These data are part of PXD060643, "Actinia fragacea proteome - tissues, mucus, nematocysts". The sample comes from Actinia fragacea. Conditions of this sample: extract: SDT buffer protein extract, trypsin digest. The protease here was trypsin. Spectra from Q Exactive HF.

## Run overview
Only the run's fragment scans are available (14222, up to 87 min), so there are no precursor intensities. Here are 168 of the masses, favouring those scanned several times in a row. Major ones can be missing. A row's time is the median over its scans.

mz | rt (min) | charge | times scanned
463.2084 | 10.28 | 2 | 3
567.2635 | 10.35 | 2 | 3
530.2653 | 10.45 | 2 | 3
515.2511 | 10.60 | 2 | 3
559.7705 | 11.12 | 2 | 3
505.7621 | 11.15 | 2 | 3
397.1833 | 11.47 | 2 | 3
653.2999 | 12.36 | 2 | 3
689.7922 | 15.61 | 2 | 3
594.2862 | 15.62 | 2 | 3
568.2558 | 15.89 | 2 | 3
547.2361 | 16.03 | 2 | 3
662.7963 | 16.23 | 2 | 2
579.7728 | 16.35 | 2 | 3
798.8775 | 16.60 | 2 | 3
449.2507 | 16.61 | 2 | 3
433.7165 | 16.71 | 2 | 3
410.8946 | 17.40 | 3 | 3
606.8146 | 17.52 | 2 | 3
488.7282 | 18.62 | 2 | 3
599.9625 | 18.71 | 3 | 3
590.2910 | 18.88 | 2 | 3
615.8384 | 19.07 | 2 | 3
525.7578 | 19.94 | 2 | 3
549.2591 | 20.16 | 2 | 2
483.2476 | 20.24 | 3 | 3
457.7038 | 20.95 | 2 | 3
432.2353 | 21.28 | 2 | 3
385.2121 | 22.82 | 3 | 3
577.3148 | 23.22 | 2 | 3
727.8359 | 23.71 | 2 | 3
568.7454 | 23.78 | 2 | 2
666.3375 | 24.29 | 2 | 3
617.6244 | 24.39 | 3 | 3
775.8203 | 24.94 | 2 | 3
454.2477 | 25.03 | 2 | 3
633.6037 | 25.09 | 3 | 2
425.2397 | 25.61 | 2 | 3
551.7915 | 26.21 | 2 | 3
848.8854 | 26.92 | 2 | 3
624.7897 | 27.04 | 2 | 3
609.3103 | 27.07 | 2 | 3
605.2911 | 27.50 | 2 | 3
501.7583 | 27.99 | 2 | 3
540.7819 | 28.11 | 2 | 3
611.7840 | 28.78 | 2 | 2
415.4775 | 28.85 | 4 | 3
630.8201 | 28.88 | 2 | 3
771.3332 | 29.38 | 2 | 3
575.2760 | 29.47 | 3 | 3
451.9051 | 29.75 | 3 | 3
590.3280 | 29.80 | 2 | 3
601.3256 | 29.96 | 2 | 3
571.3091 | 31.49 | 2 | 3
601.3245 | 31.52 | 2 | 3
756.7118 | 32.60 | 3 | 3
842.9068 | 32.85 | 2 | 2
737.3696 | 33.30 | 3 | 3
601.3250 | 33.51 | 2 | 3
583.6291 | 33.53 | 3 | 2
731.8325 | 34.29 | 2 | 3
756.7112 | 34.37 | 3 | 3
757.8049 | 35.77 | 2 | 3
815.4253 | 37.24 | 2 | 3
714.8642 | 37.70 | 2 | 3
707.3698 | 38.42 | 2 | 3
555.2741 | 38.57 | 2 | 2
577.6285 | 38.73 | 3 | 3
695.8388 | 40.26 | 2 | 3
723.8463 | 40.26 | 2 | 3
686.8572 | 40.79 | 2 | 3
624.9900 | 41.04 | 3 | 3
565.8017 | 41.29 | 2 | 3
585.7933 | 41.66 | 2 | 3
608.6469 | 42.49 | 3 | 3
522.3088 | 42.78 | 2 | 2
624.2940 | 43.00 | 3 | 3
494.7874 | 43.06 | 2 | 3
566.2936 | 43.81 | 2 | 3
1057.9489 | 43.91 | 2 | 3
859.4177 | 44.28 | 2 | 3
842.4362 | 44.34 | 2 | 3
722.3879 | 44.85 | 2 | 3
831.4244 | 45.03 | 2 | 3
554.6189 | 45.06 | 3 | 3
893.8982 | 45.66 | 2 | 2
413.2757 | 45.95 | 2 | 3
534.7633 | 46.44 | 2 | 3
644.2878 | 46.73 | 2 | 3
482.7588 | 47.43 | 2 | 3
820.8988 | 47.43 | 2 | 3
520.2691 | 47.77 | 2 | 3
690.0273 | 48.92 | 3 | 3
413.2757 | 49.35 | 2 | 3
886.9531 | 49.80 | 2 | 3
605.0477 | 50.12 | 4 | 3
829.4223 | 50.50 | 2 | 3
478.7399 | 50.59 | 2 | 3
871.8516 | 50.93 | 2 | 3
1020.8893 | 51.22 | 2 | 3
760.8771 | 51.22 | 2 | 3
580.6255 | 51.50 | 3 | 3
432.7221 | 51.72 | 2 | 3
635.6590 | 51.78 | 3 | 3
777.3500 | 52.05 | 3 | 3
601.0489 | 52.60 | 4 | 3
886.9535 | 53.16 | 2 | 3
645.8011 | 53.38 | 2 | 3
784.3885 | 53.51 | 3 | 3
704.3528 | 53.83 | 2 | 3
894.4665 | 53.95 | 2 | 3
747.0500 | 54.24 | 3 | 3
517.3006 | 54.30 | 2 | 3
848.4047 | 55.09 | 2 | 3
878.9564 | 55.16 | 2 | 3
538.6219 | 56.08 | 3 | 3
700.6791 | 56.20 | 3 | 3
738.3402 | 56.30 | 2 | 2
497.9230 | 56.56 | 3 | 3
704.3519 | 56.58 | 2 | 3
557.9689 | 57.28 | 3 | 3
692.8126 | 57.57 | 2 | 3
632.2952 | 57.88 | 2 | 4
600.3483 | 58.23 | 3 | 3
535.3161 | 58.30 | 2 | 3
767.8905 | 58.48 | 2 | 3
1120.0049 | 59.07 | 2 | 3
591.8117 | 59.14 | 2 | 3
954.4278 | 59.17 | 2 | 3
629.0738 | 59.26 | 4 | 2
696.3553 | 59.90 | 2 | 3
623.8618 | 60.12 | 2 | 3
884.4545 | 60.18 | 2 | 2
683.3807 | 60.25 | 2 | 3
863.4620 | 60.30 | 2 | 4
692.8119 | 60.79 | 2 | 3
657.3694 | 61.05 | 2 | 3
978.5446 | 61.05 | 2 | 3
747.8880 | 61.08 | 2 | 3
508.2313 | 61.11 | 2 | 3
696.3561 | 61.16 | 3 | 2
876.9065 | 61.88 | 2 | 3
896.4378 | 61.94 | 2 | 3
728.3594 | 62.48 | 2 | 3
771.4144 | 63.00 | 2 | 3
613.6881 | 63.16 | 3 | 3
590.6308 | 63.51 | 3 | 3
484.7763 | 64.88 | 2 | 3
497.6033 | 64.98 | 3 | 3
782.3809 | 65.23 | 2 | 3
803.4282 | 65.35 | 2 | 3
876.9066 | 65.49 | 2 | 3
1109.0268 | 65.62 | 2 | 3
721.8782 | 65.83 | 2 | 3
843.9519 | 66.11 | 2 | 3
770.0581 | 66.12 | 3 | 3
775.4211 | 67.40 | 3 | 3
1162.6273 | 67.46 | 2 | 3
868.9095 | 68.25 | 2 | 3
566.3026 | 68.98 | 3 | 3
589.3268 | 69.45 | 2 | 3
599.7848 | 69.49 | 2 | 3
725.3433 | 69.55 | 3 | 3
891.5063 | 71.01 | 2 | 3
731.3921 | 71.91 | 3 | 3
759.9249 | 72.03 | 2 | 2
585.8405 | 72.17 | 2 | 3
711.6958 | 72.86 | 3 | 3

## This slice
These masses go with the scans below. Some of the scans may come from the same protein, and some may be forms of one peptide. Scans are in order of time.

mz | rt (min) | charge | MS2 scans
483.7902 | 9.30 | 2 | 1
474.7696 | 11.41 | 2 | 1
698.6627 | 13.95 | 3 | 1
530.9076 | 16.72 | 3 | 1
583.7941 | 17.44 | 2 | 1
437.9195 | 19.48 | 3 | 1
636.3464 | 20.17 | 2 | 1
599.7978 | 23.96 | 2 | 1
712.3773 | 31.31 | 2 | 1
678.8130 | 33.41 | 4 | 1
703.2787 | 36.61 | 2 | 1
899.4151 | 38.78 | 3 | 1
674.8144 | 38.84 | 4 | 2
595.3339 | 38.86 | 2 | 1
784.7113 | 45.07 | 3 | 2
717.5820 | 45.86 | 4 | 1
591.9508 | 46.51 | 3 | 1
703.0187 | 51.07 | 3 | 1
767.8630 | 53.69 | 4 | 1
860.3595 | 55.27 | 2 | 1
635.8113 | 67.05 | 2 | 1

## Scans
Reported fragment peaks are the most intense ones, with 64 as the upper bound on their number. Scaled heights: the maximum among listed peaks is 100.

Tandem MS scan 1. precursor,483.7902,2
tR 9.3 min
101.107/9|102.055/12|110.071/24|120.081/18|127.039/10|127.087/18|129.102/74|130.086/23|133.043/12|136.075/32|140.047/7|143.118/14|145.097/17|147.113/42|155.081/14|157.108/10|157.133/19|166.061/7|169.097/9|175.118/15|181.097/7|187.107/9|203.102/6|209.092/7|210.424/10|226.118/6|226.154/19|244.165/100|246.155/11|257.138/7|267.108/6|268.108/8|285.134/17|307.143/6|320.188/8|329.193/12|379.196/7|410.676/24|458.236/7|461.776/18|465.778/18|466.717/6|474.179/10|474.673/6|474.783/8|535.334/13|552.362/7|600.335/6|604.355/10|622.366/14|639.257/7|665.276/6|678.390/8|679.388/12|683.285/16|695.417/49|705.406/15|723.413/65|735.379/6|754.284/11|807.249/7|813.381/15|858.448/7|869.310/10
First choice: RPLPASTPK
Confidence: 0.99
Protein: Nucleoplasmin-like protein ANO39 isoform X1 (LOC116292269, A0A6P8HKJ5, Actinia tenebrosa)
Ion assignments:
101.107,imm. K
129.102,y1-H2O
130.086,y1-NH3
147.113,y1
226.154,y2-H2O
244.165,y2
474.783,parent-H2O++
535.334,b5
600.335,y6
604.355,b6-H2O
622.366,b6
695.417,a7
705.406,b7-H2O
723.413,b7

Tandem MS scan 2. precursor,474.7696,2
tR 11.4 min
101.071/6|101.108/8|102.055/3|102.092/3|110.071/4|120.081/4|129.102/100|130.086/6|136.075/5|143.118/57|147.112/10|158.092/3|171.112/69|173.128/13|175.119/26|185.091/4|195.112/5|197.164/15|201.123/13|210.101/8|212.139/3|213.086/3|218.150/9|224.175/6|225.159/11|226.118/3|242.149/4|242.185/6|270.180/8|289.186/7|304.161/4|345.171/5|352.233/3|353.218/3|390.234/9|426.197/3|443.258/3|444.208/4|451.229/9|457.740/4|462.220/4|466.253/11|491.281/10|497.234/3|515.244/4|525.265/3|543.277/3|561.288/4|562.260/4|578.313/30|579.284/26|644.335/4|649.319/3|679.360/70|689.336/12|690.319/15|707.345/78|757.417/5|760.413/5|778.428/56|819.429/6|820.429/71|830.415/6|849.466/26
First choice: VAVTSTTAAK
Confidence: 0.99
Protein: dihydropyrimidinase (LOC116307765, A0A6P8JAU8, Actinia tenebrosa)
Ion assignments:
101.108,imm. K
129.102,y1-H2O
130.086,y1-NH3
143.118,a2
147.112,y1
171.112,b2
201.123,y2-NH3
218.150,y2
242.185,a3
270.180,b3
289.186,y3
353.218,b4-H2O
390.234,y4
466.253,parent-NH3++
491.281,y5
561.288,y6-NH3
578.313,y6
679.360,y7
760.413,y8-H2O
778.428,y8
849.466,y9
Looks chimeric with: KLQQFER, charge 2, m/z 474.77; its peaks: y1 175.119, y2 304.161, y3 451.229, y4 579.284, y5 707.345, y6 820.429

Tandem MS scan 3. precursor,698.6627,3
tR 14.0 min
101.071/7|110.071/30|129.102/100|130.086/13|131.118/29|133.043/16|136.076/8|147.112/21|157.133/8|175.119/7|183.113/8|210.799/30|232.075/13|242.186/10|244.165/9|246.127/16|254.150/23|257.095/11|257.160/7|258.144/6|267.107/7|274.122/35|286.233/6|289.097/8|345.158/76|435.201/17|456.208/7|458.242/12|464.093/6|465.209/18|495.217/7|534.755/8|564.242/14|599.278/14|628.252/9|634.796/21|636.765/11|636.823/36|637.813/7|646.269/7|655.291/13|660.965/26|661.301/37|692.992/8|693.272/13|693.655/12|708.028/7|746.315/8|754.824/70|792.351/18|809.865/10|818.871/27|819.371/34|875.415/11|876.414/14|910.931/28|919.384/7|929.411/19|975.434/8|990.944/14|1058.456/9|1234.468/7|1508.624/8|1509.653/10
First choice: IC[Carbamidomethyl]ALKPSEHEHVEEC[Carbamidomethyl]QK
Confidence: 0.99
Protein: Coadhesin-like (LOC116291854, A0A6P8HJ95, Actinia tenebrosa)
Ion assignments:
101.071,imm. Q
110.071,imm. H
129.102,y1-H2O
130.086,y1-NH3
133.043,imm. C(cam)
147.112,y1
232.075,internal C[Carbamidomethyl]A
242.186,internal LK
246.127,a2
257.160,y2-H2O
258.144,y2-NH3
267.107,internal EH
274.122,b2
289.097,internal C[Carbamidomethyl]Q
345.158,b3
435.201,y3
456.208,y7-H2O++
458.242,b4
465.209,y7++
495.217,internal EHVE
564.242,y4
660.965,y16+++
661.301,y16+++ 13C
692.992,parent-NH3+++
746.315,y12-NH3++
754.824,y12++
792.351,y6
809.865,y13-H2O++
818.871,y13++
819.371,y13++ 13C
875.415,y14++
910.931,y15++
929.411,y7
990.944,y16++
1058.456,y8

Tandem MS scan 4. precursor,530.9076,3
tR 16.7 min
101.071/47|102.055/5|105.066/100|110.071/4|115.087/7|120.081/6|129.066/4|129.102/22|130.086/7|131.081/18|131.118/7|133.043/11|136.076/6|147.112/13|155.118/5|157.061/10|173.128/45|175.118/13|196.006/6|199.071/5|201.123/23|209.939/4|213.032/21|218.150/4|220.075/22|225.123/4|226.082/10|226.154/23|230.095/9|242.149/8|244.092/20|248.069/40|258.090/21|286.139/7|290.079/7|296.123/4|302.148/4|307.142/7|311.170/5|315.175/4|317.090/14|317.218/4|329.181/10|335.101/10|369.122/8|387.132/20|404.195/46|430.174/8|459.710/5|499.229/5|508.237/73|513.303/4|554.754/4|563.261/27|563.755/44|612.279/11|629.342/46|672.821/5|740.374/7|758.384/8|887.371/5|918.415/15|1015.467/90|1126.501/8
First choice: SC[Carbamidomethyl]SLQPC[Carbamidomethyl]EPKPC[Carbamidomethyl]K
Confidence: 0.99
Protein: Coadhesin-like (LOC116291854, A0A6P8HJ95, Actinia tenebrosa)
Ion assignments:
101.071,imm. Q
102.055,imm. E
129.102,y1-H2O
130.086,y1-NH3
133.043,imm. C(cam)
147.112,y1
173.128,internal SL-CO
201.123,internal SL
220.075,a2
226.154,internal PK
230.095,internal PC[Carbamidomethyl]-CO
242.149,internal LQ
248.069,b2
258.090,internal PC[Carbamidomethyl]
290.079,internal C[Carbamidomethyl]E
307.142,y2
311.170,internal SLQ-H2O
315.175,y5++
317.090,b3-H2O
329.181,internal SLQ
335.101,b3
369.122,internal PC[Carbamidomethyl]E-H2O
387.132,internal PC[Carbamidomethyl]E
404.195,y3
430.174,b4-H2O
459.710,y7++
499.229,y8-H2O++
508.237,y8++
563.261,y9-H2O++
563.755,y9-NH3++
612.279,internal PC[Carbamidomethyl]EPK
629.342,y5
740.374,y6-H2O
758.384,y6
918.415,y7
1015.467,y8
1126.501,y9-NH3

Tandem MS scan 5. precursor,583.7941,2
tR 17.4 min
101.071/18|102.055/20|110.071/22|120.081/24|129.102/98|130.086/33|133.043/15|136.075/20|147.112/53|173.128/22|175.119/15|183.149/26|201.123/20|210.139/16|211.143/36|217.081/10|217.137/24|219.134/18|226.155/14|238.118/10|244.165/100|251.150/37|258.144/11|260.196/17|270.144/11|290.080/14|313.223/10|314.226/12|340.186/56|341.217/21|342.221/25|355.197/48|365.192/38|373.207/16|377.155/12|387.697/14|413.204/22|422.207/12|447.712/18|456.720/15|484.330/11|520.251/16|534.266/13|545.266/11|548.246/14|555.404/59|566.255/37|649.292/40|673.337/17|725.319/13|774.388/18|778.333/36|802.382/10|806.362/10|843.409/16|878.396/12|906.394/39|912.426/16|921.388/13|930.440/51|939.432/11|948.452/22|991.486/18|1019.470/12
First choice: IHNPPGGTSSLS
Confidence: 0.85
Protein: dihydropyrimidinase (LOC116307765, A0A6P8JAU8, Actinia tenebrosa)
Ion assignments:
110.071,imm. H
201.123,y2-H2O
219.134,y2
251.150,b2
365.192,b3
387.697,b8++
422.207,b9-H2O++
673.337,b7
774.388,b8
843.409,b9-H2O
930.440,b10-H2O
948.452,b10

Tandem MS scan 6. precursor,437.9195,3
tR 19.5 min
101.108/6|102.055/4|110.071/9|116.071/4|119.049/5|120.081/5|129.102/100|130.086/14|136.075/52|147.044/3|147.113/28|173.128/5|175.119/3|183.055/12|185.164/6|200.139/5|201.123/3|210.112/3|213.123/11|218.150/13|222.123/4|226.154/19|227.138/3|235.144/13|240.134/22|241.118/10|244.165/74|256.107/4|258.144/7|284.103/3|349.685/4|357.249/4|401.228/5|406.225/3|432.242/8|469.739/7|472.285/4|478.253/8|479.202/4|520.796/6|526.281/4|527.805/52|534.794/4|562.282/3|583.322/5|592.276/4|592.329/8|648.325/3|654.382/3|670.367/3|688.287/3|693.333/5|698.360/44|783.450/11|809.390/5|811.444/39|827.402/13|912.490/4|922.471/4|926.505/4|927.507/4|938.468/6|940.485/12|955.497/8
First choice: M[Oxidation]LHKTALKEPK
Confidence: 0.90
Protein: Uncharacterized protein LOC116294980 (LOC116294980, A0A6P8I0Y4, Actinia tenebrosa)
Ion assignments:
101.108,imm. K
102.055,imm. E
110.071,imm. H
129.102,y1-H2O
130.086,y1-NH3
147.113,y1
226.154,y2-H2O
227.138,y2-NH3
244.165,y2
349.685,b6++
406.225,b7++
432.242,parent-NH3+++
526.281,b4
534.794,b9++
583.322,b10++
670.367,a6
698.360,b6
783.450,a7
811.444,b7

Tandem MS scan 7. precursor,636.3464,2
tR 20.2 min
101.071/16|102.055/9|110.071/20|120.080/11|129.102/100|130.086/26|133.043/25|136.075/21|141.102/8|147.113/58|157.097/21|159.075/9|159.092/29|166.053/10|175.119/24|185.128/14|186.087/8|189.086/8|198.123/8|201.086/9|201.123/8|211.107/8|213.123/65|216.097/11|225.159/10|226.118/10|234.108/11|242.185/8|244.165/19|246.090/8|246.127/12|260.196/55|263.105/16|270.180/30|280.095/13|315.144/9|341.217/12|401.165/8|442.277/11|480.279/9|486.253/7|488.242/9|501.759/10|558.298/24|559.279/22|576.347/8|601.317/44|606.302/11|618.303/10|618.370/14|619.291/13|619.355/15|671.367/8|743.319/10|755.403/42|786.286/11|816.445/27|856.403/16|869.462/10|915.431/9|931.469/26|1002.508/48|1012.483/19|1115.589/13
First choice: GVIADSKPEDIK
Confidence: 0.99
Protein: Uncharacterized protein LOC116306284 isoform X1 (LOC116306284, A0A6P8IXN3, Actinia tenebrosa)
Ion assignments:
102.055,imm. E
129.102,a2
130.086,y1-NH3
147.113,y1
157.097,b2
185.128,internal IA
242.185,a3
260.196,y2
270.180,b3
341.217,b4
486.253,y4-H2O
501.759,y9++
558.298,y10++
601.317,y5
671.367,b7
816.445,y7
931.469,y8
1002.508,y9
1012.483,b10
1115.589,y10
Looks chimeric with: KGQHLLEGQC[Carbamidomethyl]PVAPSER, charge 3, m/z 635.99; its peaks: y1 175.119, y4 488.242, y5 559.279, y7 755.403, y8 915.431

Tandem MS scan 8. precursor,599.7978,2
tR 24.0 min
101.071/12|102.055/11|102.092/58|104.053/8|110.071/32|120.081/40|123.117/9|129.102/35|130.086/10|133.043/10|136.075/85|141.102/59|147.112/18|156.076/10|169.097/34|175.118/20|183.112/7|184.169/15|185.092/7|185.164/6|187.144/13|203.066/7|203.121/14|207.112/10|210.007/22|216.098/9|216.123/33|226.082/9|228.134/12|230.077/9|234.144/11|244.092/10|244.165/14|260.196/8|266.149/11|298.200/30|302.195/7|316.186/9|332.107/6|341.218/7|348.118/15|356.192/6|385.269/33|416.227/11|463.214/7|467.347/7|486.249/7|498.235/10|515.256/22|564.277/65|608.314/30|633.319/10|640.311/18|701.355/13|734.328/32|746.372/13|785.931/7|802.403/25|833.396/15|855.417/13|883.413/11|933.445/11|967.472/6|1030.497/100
First choice: APPMTSVPEGGR
Confidence: 0.99
Protein: Inactive rhomboid protein 1-like isoform X1 (LOC116291191, A0A6P8HNC9, Actinia tenebrosa)
Ion assignments:
102.055,imm. E
104.053,imm. M
141.102,a2
169.097,b2
175.118,y1
226.082,internal EGG-H2O
244.092,internal EGG
266.149,b3
498.235,b5
515.256,y5
564.277,y11++
701.355,y7
802.403,y8
933.445,y9
1030.497,y10

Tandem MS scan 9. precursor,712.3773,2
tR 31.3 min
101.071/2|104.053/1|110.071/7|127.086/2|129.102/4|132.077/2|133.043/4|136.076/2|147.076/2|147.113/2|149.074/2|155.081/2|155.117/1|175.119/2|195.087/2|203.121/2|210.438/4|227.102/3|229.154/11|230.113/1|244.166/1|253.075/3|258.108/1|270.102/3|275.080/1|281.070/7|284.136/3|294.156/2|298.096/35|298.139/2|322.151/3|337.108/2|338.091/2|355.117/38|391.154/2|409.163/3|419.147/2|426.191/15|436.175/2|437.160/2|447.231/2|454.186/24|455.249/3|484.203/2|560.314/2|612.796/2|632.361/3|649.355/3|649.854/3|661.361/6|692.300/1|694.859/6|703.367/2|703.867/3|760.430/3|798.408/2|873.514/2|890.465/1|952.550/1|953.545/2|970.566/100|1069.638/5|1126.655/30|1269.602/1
First choice: C[Carbamidomethyl]HGVPLVTISQGR
Confidence: 0.99
Protein: dihydropyrimidinase (LOC116307765, A0A6P8JAU8, Actinia tenebrosa)
Ion assignments:
101.071,imm. Q
110.071,imm. H
133.043,a1
175.119,y1
195.087,internal HG
270.102,a2
294.156,internal HGV
298.096,b2
337.108,b3-H2O
355.117,b3
426.191,a4
436.175,b4-H2O
447.231,y4
454.186,b4
560.314,y5
632.361,y12++
661.361,y6
703.367,parent-H2O++
703.867,parent-NH3++
760.430,y7
873.514,y8
952.550,y9-H2O
953.545,y9-NH3
970.566,y9
1069.638,y10
1126.655,y11

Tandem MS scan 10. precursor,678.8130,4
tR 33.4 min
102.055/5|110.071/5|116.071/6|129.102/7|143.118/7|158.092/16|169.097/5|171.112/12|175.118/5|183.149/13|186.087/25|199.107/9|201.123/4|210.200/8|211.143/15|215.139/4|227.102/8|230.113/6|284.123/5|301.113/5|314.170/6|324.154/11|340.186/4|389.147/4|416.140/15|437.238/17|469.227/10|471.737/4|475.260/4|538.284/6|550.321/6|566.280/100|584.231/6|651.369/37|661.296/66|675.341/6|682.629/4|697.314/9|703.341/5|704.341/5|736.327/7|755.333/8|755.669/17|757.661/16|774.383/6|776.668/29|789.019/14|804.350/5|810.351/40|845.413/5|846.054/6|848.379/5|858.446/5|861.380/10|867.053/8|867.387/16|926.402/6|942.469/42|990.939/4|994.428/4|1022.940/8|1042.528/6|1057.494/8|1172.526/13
First choice: LGITGPEGHEM[Oxidation]C[Carbamidomethyl]RPEEVEAEATQR
Confidence: 0.90
Protein: dihydropyrimidinase (LOC116307765, A0A6P8JAU8, Actinia tenebrosa)
Ion assignments:
102.055,imm. E
110.071,imm. H
143.118,a2
158.092,y1-NH3
171.112,b2
175.118,y1
284.123,internal GPE
475.260,y4
675.341,y6
757.661,y19+++
776.668,y20+++
810.351,y21+++
861.380,y14++
867.053,y23+++
867.387,y23+++ 13C
990.939,y17-CH4SO++
994.428,y16++
1022.940,y17++

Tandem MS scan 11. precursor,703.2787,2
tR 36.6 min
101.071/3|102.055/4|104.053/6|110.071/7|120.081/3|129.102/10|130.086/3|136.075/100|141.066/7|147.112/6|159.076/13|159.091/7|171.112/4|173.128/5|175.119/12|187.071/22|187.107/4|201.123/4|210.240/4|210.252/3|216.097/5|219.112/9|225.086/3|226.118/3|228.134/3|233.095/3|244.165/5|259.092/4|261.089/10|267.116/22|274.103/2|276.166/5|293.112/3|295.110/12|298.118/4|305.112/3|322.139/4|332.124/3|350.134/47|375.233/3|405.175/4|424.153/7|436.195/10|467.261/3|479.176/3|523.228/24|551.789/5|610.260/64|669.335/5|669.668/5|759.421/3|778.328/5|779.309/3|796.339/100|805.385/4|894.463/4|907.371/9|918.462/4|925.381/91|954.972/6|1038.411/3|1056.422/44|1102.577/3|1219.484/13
First choice: GEYMEWSSC[Carbamidomethyl]TR
Confidence: 0.99
Protein: Coadhesin-like (LOC116291854, A0A6P8HJ95, Actinia tenebrosa)
Ion assignments:
102.055,imm. E
104.053,imm. M
136.075,imm. Y
159.076,a2
159.091,imm. W
175.119,y1
187.071,b2
233.095,internal ME-CO
261.089,internal ME
267.116,internal YM-CO
276.166,y2
293.112,internal EY
295.110,internal YM
322.139,a3
332.124,b3-H2O
350.134,b3
424.153,internal EYM
436.195,y3
523.228,y4
610.260,y5
778.328,y6-H2O
779.309,y6-NH3
796.339,y6
907.371,y7-H2O
925.381,y7
1038.411,y8-H2O
1056.422,y8
1219.484,y9

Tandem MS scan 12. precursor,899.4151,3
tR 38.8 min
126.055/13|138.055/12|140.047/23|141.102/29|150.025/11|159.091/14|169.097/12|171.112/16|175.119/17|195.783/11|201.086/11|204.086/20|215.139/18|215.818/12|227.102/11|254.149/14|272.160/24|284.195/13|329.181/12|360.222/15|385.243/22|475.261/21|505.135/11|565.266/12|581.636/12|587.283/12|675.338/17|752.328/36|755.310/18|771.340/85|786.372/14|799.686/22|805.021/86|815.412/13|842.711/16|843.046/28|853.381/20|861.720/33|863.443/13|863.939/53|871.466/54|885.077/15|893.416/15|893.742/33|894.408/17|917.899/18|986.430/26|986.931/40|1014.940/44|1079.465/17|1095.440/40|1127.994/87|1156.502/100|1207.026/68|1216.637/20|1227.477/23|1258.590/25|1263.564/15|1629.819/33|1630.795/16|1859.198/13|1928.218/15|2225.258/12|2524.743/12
Relative to scan 10, this peptide measures about 16.00 Da lighter. Shared peaks include scan 10's b2, y1, y4 and y6. Shifted by that mass, divided by the ion's charge: scan 10's y14++ to 853.381, y16++ to 986.430, y17++ to 1014.940, y21+++ to 805.021, y23+++ to 861.720.
First choice: LGITGPEGHEMC[Carbamidomethyl]RPEEVEAEATQR
Confidence: 0.99
Protein: dihydropyrimidinase (LOC116307765, A0A6P8JAU8, Actinia tenebrosa)
Ion assignments:
171.112,b2
175.119,y1
254.149,internal GIT-H2O
272.160,internal GIT
284.195,b3
329.181,internal GITG
385.243,b4
475.261,y4
675.338,y6
786.372,y7-H2O
805.021,y21+++
842.711,y22+++
843.046,y22+++ 13C
853.381,y14++
861.720,y23+++
893.416,parent-H2O+++
893.742,parent-NH3+++
917.899,y15++
986.430,y16++
986.931,y16++ 13C
1014.940,y17++
1079.465,y18++
1127.994,y19++
1156.502,y20++
1207.026,y21++
1258.590,y11
1263.564,y22++

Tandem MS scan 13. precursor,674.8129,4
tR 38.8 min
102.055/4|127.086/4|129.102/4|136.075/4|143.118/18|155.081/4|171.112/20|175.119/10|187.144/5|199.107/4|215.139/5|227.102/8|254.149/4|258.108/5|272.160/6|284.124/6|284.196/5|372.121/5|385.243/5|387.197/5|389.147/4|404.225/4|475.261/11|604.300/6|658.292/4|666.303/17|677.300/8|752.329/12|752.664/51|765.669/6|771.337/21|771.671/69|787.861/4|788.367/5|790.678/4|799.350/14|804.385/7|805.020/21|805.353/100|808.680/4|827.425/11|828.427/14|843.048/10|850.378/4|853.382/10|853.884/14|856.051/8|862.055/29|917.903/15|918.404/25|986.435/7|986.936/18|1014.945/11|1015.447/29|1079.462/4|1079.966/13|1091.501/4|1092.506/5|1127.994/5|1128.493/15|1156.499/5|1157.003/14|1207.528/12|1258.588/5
The same neutral mass as scan 12, at another charge and at about the same time. Recurring here: that scan's y14++, y15++, y16++, y17++, y18++, y19++, y20++ and y21+++.
First choice: LGITGPEGHEMC[Carbamidomethyl]RPEEVEAEATQR
Confidence: 0.99
Protein: dihydropyrimidinase (LOC116307765, A0A6P8JAU8, Actinia tenebrosa)
Ion assignments:
102.055,imm. E
143.118,a2
171.112,b2
175.119,y1
254.149,internal GIT-H2O
272.160,internal GIT
284.124,internal GPE
284.196,b3
385.243,b4
387.197,y3-NH3
404.225,y3
475.261,y4
604.300,y5
752.329,y19+++
771.337,y20+++
787.861,y13++
788.367,y13++ 13C
804.385,y7
805.020,y21+++
853.382,y14++
853.884,y14++ 13C
917.903,y15++
918.404,y15++ 13C
986.435,y16++
1014.945,y17++
1079.462,y18++
1127.994,y19++
1156.499,y20++
1157.003,y20++ 13C
1258.588,y11

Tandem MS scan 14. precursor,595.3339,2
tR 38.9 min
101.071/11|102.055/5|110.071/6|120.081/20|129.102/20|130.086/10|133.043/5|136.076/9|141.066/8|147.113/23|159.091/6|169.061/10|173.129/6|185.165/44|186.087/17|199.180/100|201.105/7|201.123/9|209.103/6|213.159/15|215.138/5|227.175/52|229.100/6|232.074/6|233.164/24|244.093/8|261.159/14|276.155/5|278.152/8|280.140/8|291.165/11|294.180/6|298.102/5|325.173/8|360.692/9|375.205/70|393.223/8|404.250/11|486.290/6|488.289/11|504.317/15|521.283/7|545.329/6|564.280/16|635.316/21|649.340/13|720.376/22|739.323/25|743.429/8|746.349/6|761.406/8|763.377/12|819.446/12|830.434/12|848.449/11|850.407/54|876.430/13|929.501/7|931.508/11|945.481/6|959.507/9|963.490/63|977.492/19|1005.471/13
First choice: LILSQAC[Carbamidomethyl]LGSK
Confidence: 0.99
Protein: Nucleoplasmin-like protein ANO39 isoform X1 (LOC116292269, A0A6P8HKJ5, Actinia tenebrosa)
Ion assignments:
101.071,imm. Q
129.102,y1-H2O
130.086,y1-NH3
133.043,imm. C(cam)
147.113,y1
199.180,a2
227.175,b2
291.165,y3
404.250,y4
564.280,y5
635.316,y6
746.349,y7-NH3
763.377,y7
850.407,y8
945.481,y9-H2O
963.490,y9

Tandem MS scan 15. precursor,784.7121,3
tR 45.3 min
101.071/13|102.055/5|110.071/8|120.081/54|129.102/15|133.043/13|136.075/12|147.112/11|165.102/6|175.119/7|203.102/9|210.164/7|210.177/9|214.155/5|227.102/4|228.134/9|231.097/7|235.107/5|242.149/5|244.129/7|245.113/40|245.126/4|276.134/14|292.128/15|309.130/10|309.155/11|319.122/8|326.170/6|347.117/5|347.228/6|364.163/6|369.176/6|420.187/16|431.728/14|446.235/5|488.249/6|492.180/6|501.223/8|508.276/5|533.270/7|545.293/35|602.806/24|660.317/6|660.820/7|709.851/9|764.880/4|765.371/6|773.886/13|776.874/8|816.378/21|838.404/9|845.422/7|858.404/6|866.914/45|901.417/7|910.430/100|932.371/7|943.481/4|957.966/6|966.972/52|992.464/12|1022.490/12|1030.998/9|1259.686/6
First choice: SGFQLSGEQVDDQVPYRPSSR
Confidence: 0.99
Protein: dihydropyrimidinase (LOC116307765, A0A6P8JAU8, Actinia tenebrosa)
Ion assignments:
101.071,imm. Q
102.055,imm. E
120.081,imm. F
136.075,imm. Y
175.119,y1
214.155,internal QL-CO
228.134,internal QV
242.149,internal QL
245.126,y2-NH3
276.134,internal FQ
292.128,b3
420.187,b4
431.728,y7++
446.235,y4
488.249,internal QVPY
533.270,b5
545.293,y9++
602.806,y10++
660.317,y11++
660.820,y11++ 13C
709.851,y12++
764.880,y13-H2O++
765.371,y13-NH3++
773.886,y13++
838.404,y14++
845.422,y7-NH3
858.404,y15-NH3++
866.914,y15++
901.417,y16-H2O++
910.430,y16++
957.966,y17-H2O++
966.972,y17++
1022.490,y18-NH3++
1030.998,y18++

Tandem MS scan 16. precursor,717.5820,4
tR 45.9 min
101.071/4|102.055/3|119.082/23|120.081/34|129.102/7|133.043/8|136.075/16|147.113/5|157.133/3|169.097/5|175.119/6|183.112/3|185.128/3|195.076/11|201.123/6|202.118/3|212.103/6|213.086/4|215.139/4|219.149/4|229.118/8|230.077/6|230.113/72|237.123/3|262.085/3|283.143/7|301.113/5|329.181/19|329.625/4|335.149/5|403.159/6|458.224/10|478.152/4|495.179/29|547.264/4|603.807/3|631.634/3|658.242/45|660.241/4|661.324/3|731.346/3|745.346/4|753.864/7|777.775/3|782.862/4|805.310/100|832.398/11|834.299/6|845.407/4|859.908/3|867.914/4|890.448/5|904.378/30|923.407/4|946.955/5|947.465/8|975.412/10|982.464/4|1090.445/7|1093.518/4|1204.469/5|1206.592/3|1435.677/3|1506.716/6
First choice: TQVEPALGSHKDDTALNDAVFYC[Carbamidomethyl]C[Carbamidomethyl]R
Confidence: 0.99
Protein: Vitelline membrane outer layer protein 1 homolog (LOC116292777, A0A6P8HLZ2, Actinia tenebrosa)
Ion assignments:
101.071,imm. Q
102.055,imm. E
120.081,imm. F
133.043,imm. C(cam)
136.075,imm. Y
157.133,internal AL-CO
169.097,internal PA
175.119,y1
185.128,internal AL
201.123,internal VE-CO
202.118,a2
212.103,b2-H2O
213.086,b2-NH3
229.118,internal VE
230.077,internal ND
230.113,b2
301.113,internal NDA
329.181,b3
329.625,y4++
335.149,y2
403.159,y5++
458.224,b4
478.152,y3-NH3
495.179,y3
631.634,b18+++
658.242,y4
731.346,b14-H2O++
805.310,y5
904.378,y6
946.955,b18++
947.465,b18++ 13C
975.412,y7
982.464,b19++
1090.445,y8

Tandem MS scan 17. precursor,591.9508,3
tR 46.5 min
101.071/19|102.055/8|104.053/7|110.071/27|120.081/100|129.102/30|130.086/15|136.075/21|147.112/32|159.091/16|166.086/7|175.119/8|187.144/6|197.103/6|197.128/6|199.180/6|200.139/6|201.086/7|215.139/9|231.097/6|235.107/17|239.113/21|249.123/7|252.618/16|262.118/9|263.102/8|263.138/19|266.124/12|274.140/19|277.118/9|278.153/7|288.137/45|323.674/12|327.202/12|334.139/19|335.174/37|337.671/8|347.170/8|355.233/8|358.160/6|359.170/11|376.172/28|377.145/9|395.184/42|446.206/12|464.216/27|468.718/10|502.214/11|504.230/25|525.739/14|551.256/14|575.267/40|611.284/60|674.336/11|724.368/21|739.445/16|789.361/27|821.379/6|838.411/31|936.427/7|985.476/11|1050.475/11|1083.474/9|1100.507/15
First choice: THHQAVDFNIFEGMK
Confidence: 0.99
Protein: dihydropyrimidinase (LOC116307765, A0A6P8JAU8, Actinia tenebrosa)
Ion assignments:
101.071,imm. Q
102.055,imm. E
104.053,imm. M
110.071,imm. H
120.081,imm. F
129.102,y1-H2O
130.086,y1-NH3
147.112,y1
235.107,internal DF-CO
239.113,b2
249.123,internal FE-CO
252.618,b4++
262.118,internal FN
263.102,internal DF
266.124,internal HQ
277.118,internal FE
278.153,y2
288.137,b5++
334.139,internal FEG
335.174,y3
337.671,b6++
358.160,b3-H2O
376.172,b3
377.145,internal DFN
395.184,b7++
446.206,y4-H2O
464.216,y4
468.718,b8++
504.230,b4
525.739,b9++
575.267,b5
611.284,y5
674.336,b6
724.368,y6
789.361,b7
821.379,y7-NH3
838.411,y7
936.427,b8
985.476,y8
1050.475,b9
1083.474,y9-NH3
1100.507,y9

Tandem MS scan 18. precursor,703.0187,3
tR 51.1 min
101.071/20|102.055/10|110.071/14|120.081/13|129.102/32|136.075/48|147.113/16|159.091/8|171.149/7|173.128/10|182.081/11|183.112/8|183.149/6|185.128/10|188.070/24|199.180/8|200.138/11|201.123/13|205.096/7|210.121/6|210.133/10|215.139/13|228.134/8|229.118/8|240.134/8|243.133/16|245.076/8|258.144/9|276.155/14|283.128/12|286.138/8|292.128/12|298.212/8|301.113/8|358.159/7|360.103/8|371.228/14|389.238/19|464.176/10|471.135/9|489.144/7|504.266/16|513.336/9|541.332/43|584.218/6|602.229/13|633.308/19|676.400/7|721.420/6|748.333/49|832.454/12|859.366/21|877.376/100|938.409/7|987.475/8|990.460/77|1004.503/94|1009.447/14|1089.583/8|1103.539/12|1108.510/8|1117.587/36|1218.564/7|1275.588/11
First choice: KIEGLYQGDIIEDEDLEK
Confidence: 0.99
Protein: Metalloendopeptidase (LOC116295106, A0A6P8HTF8, Actinia tenebrosa)
Ion assignments:
101.071,imm. Q
102.055,imm. E
129.102,y1-H2O
136.075,imm. Y
147.113,y1
201.123,internal DI-CO
215.139,internal IE-CO
229.118,internal DI
243.133,internal IE
245.076,internal ED
258.144,y2-H2O
276.155,y2
286.138,internal GDI
292.128,internal YQ
301.113,internal QGD
358.159,internal IED
360.103,internal DED
371.228,b3
389.238,y3
464.176,internal YQGD
489.144,internal EDED
504.266,y4
513.336,a5
541.332,b5
633.308,y5
748.333,y6
832.454,b7
859.366,y7-H2O
877.376,y7
987.475,b9-NH3
990.460,y8
1004.503,b9
1103.539,y9
1117.587,b10
1218.564,y10
1275.588,y11

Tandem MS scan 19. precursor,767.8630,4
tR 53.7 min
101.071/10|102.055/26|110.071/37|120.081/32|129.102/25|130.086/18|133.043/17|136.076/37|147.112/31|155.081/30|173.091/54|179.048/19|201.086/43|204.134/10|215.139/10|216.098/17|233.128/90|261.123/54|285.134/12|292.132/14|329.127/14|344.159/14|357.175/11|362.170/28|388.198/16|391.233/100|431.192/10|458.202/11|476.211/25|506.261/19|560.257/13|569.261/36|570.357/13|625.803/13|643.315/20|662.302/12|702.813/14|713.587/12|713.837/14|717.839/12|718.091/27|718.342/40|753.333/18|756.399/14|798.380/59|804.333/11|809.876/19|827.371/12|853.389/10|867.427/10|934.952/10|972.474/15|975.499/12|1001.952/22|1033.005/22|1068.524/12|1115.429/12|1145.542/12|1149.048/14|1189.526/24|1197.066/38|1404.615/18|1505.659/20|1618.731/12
First choice: AEPYTNPC[Carbamidomethyl]APVHIITGSAGC[Carbamidomethyl]SEIHDPFK
Confidence: 0.99
Protein: Purple acid phosphatase (LOC116294917, A0A6P8HSQ0, Actinia tenebrosa)
Ion assignments:
102.055,imm. E
110.071,imm. H
120.081,imm. F
129.102,y1-H2O
130.086,y1-NH3
133.043,imm. C(cam)
136.076,imm. Y
147.112,y1
173.091,a2
201.086,b2
215.139,internal IT
216.098,internal TN
233.128,internal PY-CO
261.123,internal PY
329.127,internal PC[Carbamidomethyl]A
344.159,internal PYT-H2O
362.170,internal PYT
391.233,y3
476.211,internal PYTN
506.261,y4
643.315,y5
662.302,internal PC[Carbamidomethyl]APVH
702.813,y13++
717.839,y26++++
718.091,y26++++ 13C
718.342,y26++++ 13C2
753.333,y14++
756.399,y6
798.380,y22+++
809.876,y15++
867.427,y7-H2O
934.952,y17++
972.474,y8
1033.005,y19++
1068.524,y20++
1189.526,y10
1197.066,y22++
1404.615,y13
1505.659,y14
1618.731,y15

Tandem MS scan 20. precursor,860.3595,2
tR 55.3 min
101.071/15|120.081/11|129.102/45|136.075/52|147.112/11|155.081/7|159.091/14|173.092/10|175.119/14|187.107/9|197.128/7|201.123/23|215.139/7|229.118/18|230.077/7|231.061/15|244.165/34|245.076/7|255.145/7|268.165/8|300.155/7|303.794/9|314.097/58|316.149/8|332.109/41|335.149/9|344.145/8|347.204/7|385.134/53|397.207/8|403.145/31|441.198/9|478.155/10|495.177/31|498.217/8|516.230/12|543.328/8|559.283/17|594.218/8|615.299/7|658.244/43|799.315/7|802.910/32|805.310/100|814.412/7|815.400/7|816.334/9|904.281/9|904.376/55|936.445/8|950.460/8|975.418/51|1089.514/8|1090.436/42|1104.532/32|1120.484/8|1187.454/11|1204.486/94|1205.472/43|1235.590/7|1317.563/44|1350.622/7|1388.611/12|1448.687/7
Compared with scan 16, the neutral mass is about 1147.59 Da lighter. Shared peaks include that scan's y1, y2, y3, y4, y5, y6, y7 and y8.
First choice: DDTALNDAVFYC[Carbamidomethyl]C[Carbamidomethyl]R
Confidence: 0.99
Protein: Vitelline membrane outer layer protein 1 homolog (LOC116292777, A0A6P8HLZ2, Actinia tenebrosa)
Ion assignments:
120.081,imm. F
136.075,imm. Y
155.081,internal TA-H2O
173.092,internal TA
175.119,y1
230.077,internal ND
231.061,b2
314.097,b3-H2O
332.109,b3
335.149,y2
385.134,b4-H2O
403.145,b4
478.155,y3-NH3
495.177,y3
498.217,b5-H2O
516.230,b5
658.244,y4
799.315,b8-NH3
805.310,y5
816.334,b8
904.376,y6
975.418,y7
1090.436,y8
1187.454,y9-NH3
1204.486,y9
1317.563,y10
1388.611,y11

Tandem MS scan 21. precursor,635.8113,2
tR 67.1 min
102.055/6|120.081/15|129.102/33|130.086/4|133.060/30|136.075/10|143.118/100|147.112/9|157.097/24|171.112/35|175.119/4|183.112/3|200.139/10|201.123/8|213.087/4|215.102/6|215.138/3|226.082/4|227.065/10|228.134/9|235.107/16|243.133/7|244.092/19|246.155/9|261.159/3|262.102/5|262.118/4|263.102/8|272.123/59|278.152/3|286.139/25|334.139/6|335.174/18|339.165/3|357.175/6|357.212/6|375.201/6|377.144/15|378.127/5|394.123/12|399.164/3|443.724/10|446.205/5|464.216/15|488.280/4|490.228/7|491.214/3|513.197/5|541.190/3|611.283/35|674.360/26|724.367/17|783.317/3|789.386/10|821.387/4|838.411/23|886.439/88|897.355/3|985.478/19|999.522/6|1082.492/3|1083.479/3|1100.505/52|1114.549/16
Relative to scan 17, the neutral mass is about 503.22 Da lighter. The peaks in common include scan 17's y2, y3, y4, y5, y6, y7, y8 and y9. Moved by the same mass: scan 17's b6 to 171.112 (b2 here), b7 to 286.139 (b3 here).
First choice: AVDFNIFEGMK
Confidence: 0.99
Protein: dihydropyrimidinase (LOC116307765, A0A6P8JAU8, Actinia tenebrosa)
Ion assignments:
102.055,imm. E
120.081,imm. F
129.102,y1-H2O
130.086,y1-NH3
143.118,a2
147.112,y1
171.112,b2
200.139,internal NI-CO
215.102,internal VD
228.134,internal NI
235.107,internal DF-CO
261.159,internal IF
262.118,internal FN
263.102,internal DF
278.152,y2
286.139,b3
334.139,internal FEG
335.174,y3
375.201,internal FNI
377.144,internal DFN
446.205,y4-H2O
464.216,y4
490.228,internal DFNI
611.283,y5
724.367,y6
789.386,b7-H2O
821.387,y7-NH3
838.411,y7
985.478,y8
1082.492,y9-H2O
1083.479,y9-NH3
1100.505,y9

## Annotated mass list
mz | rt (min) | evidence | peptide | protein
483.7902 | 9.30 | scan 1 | RPLPASTPK | Nucleoplasmin-like protein ANO39 isoform X1 (A0A6P8HKJ5)
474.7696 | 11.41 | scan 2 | VAVTSTTAAK | dihydropyrimidinase (A0A6P8JAU8)
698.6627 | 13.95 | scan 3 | IC[Carbamidomethyl]ALKPSEHEHVEEC[Carbamidomethyl]QK | Coadhesin-like (A0A6P8HJ95)
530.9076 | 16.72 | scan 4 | SC[Carbamidomethyl]SLQPC[Carbamidomethyl]EPKPC[Carbamidomethyl]K | Coadhesin-like (A0A6P8HJ95)
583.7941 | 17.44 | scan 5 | IHNPPGGTSSLS | dihydropyrimidinase (A0A6P8JAU8)
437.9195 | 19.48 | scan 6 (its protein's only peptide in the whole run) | M[Oxidation]LHKTALKEPK | Uncharacterized protein LOC116294980 (A0A6P8I0Y4) (rests on one peptide)
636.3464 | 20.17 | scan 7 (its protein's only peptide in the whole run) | GVIADSKPEDIK | Uncharacterized protein LOC116306284 isoform X1 (A0A6P8IXN3) (rests on one peptide)
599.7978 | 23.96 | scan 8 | APPMTSVPEGGR | Inactive rhomboid protein 1-like isoform X1 (A0A6P8HNC9)
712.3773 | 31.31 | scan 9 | C[Carbamidomethyl]HGVPLVTISQGR | dihydropyrimidinase (A0A6P8JAU8)
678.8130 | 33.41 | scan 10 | LGITGPEGHEM[Oxidation]C[Carbamidomethyl]RPEEVEAEATQR | dihydropyrimidinase (A0A6P8JAU8)
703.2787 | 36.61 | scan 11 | GEYMEWSSC[Carbamidomethyl]TR | Coadhesin-like (A0A6P8HJ95)
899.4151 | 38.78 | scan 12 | LGITGPEGHEMC[Carbamidomethyl]RPEEVEAEATQR | dihydropyrimidinase (A0A6P8JAU8)
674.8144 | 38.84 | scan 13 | LGITGPEGHEMC[Carbamidomethyl]RPEEVEAEATQR | dihydropyrimidinase (A0A6P8JAU8)
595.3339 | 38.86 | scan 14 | LILSQAC[Carbamidomethyl]LGSK | Nucleoplasmin-like protein ANO39 isoform X1 (A0A6P8HKJ5)
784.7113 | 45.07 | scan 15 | SGFQLSGEQVDDQVPYRPSSR | dihydropyrimidinase (A0A6P8JAU8)
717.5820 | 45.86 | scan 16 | TQVEPALGSHKDDTALNDAVFYC[Carbamidomethyl]C[Carbamidomethyl]R | Vitelline membrane outer layer protein 1 homolog (A0A6P8HLZ2)
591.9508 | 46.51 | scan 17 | THHQAVDFNIFEGMK | dihydropyrimidinase (A0A6P8JAU8)
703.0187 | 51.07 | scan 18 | KIEGLYQGDIIEDEDLEK | Metalloendopeptidase (A0A6P8HTF8)
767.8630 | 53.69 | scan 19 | AEPYTNPC[Carbamidomethyl]APVHIITGSAGC[Carbamidomethyl]SEIHDPFK | Purple acid phosphatase (A0A6P8HSQ0)
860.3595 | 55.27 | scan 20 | DDTALNDAVFYC[Carbamidomethyl]C[Carbamidomethyl]R | Vitelline membrane outer layer protein 1 homolog (A0A6P8HLZ2)
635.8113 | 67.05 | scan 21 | AVDFNIFEGMK | dihydropyrimidinase (A0A6P8JAU8)

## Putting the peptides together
- Scans 1 and 14: 2 peptides of Nucleoplasmin-like protein ANO39 isoform X1 (LOC116292269, A0A6P8HKJ5, Actinia tenebrosa). These scans cover residues 39-49 and 141-149 of its 367 residues.
- Scans 2, 5, 9, 10, 12, 13, 15, 17 and 21: 7 peptides of dihydropyrimidinase (LOC116307765, A0A6P8JAU8, Actinia tenebrosa). These scans cover residues 209-232, 375-384, 418-445 and 534-566 of its 568 residues.
- Scans 3, 4 and 11: 3 peptides of Coadhesin-like (LOC116291854, A0A6P8HJ95, Actinia tenebrosa). These scans cover residues 526-536, 546-562 and 572-584 of its 611 residues.
- Scans 16 and 20: 2 peptides of Vitelline membrane outer layer protein 1 homolog (LOC116292777, A0A6P8HLZ2, Actinia tenebrosa). These scans cover residues 136-160 of its 170 residues.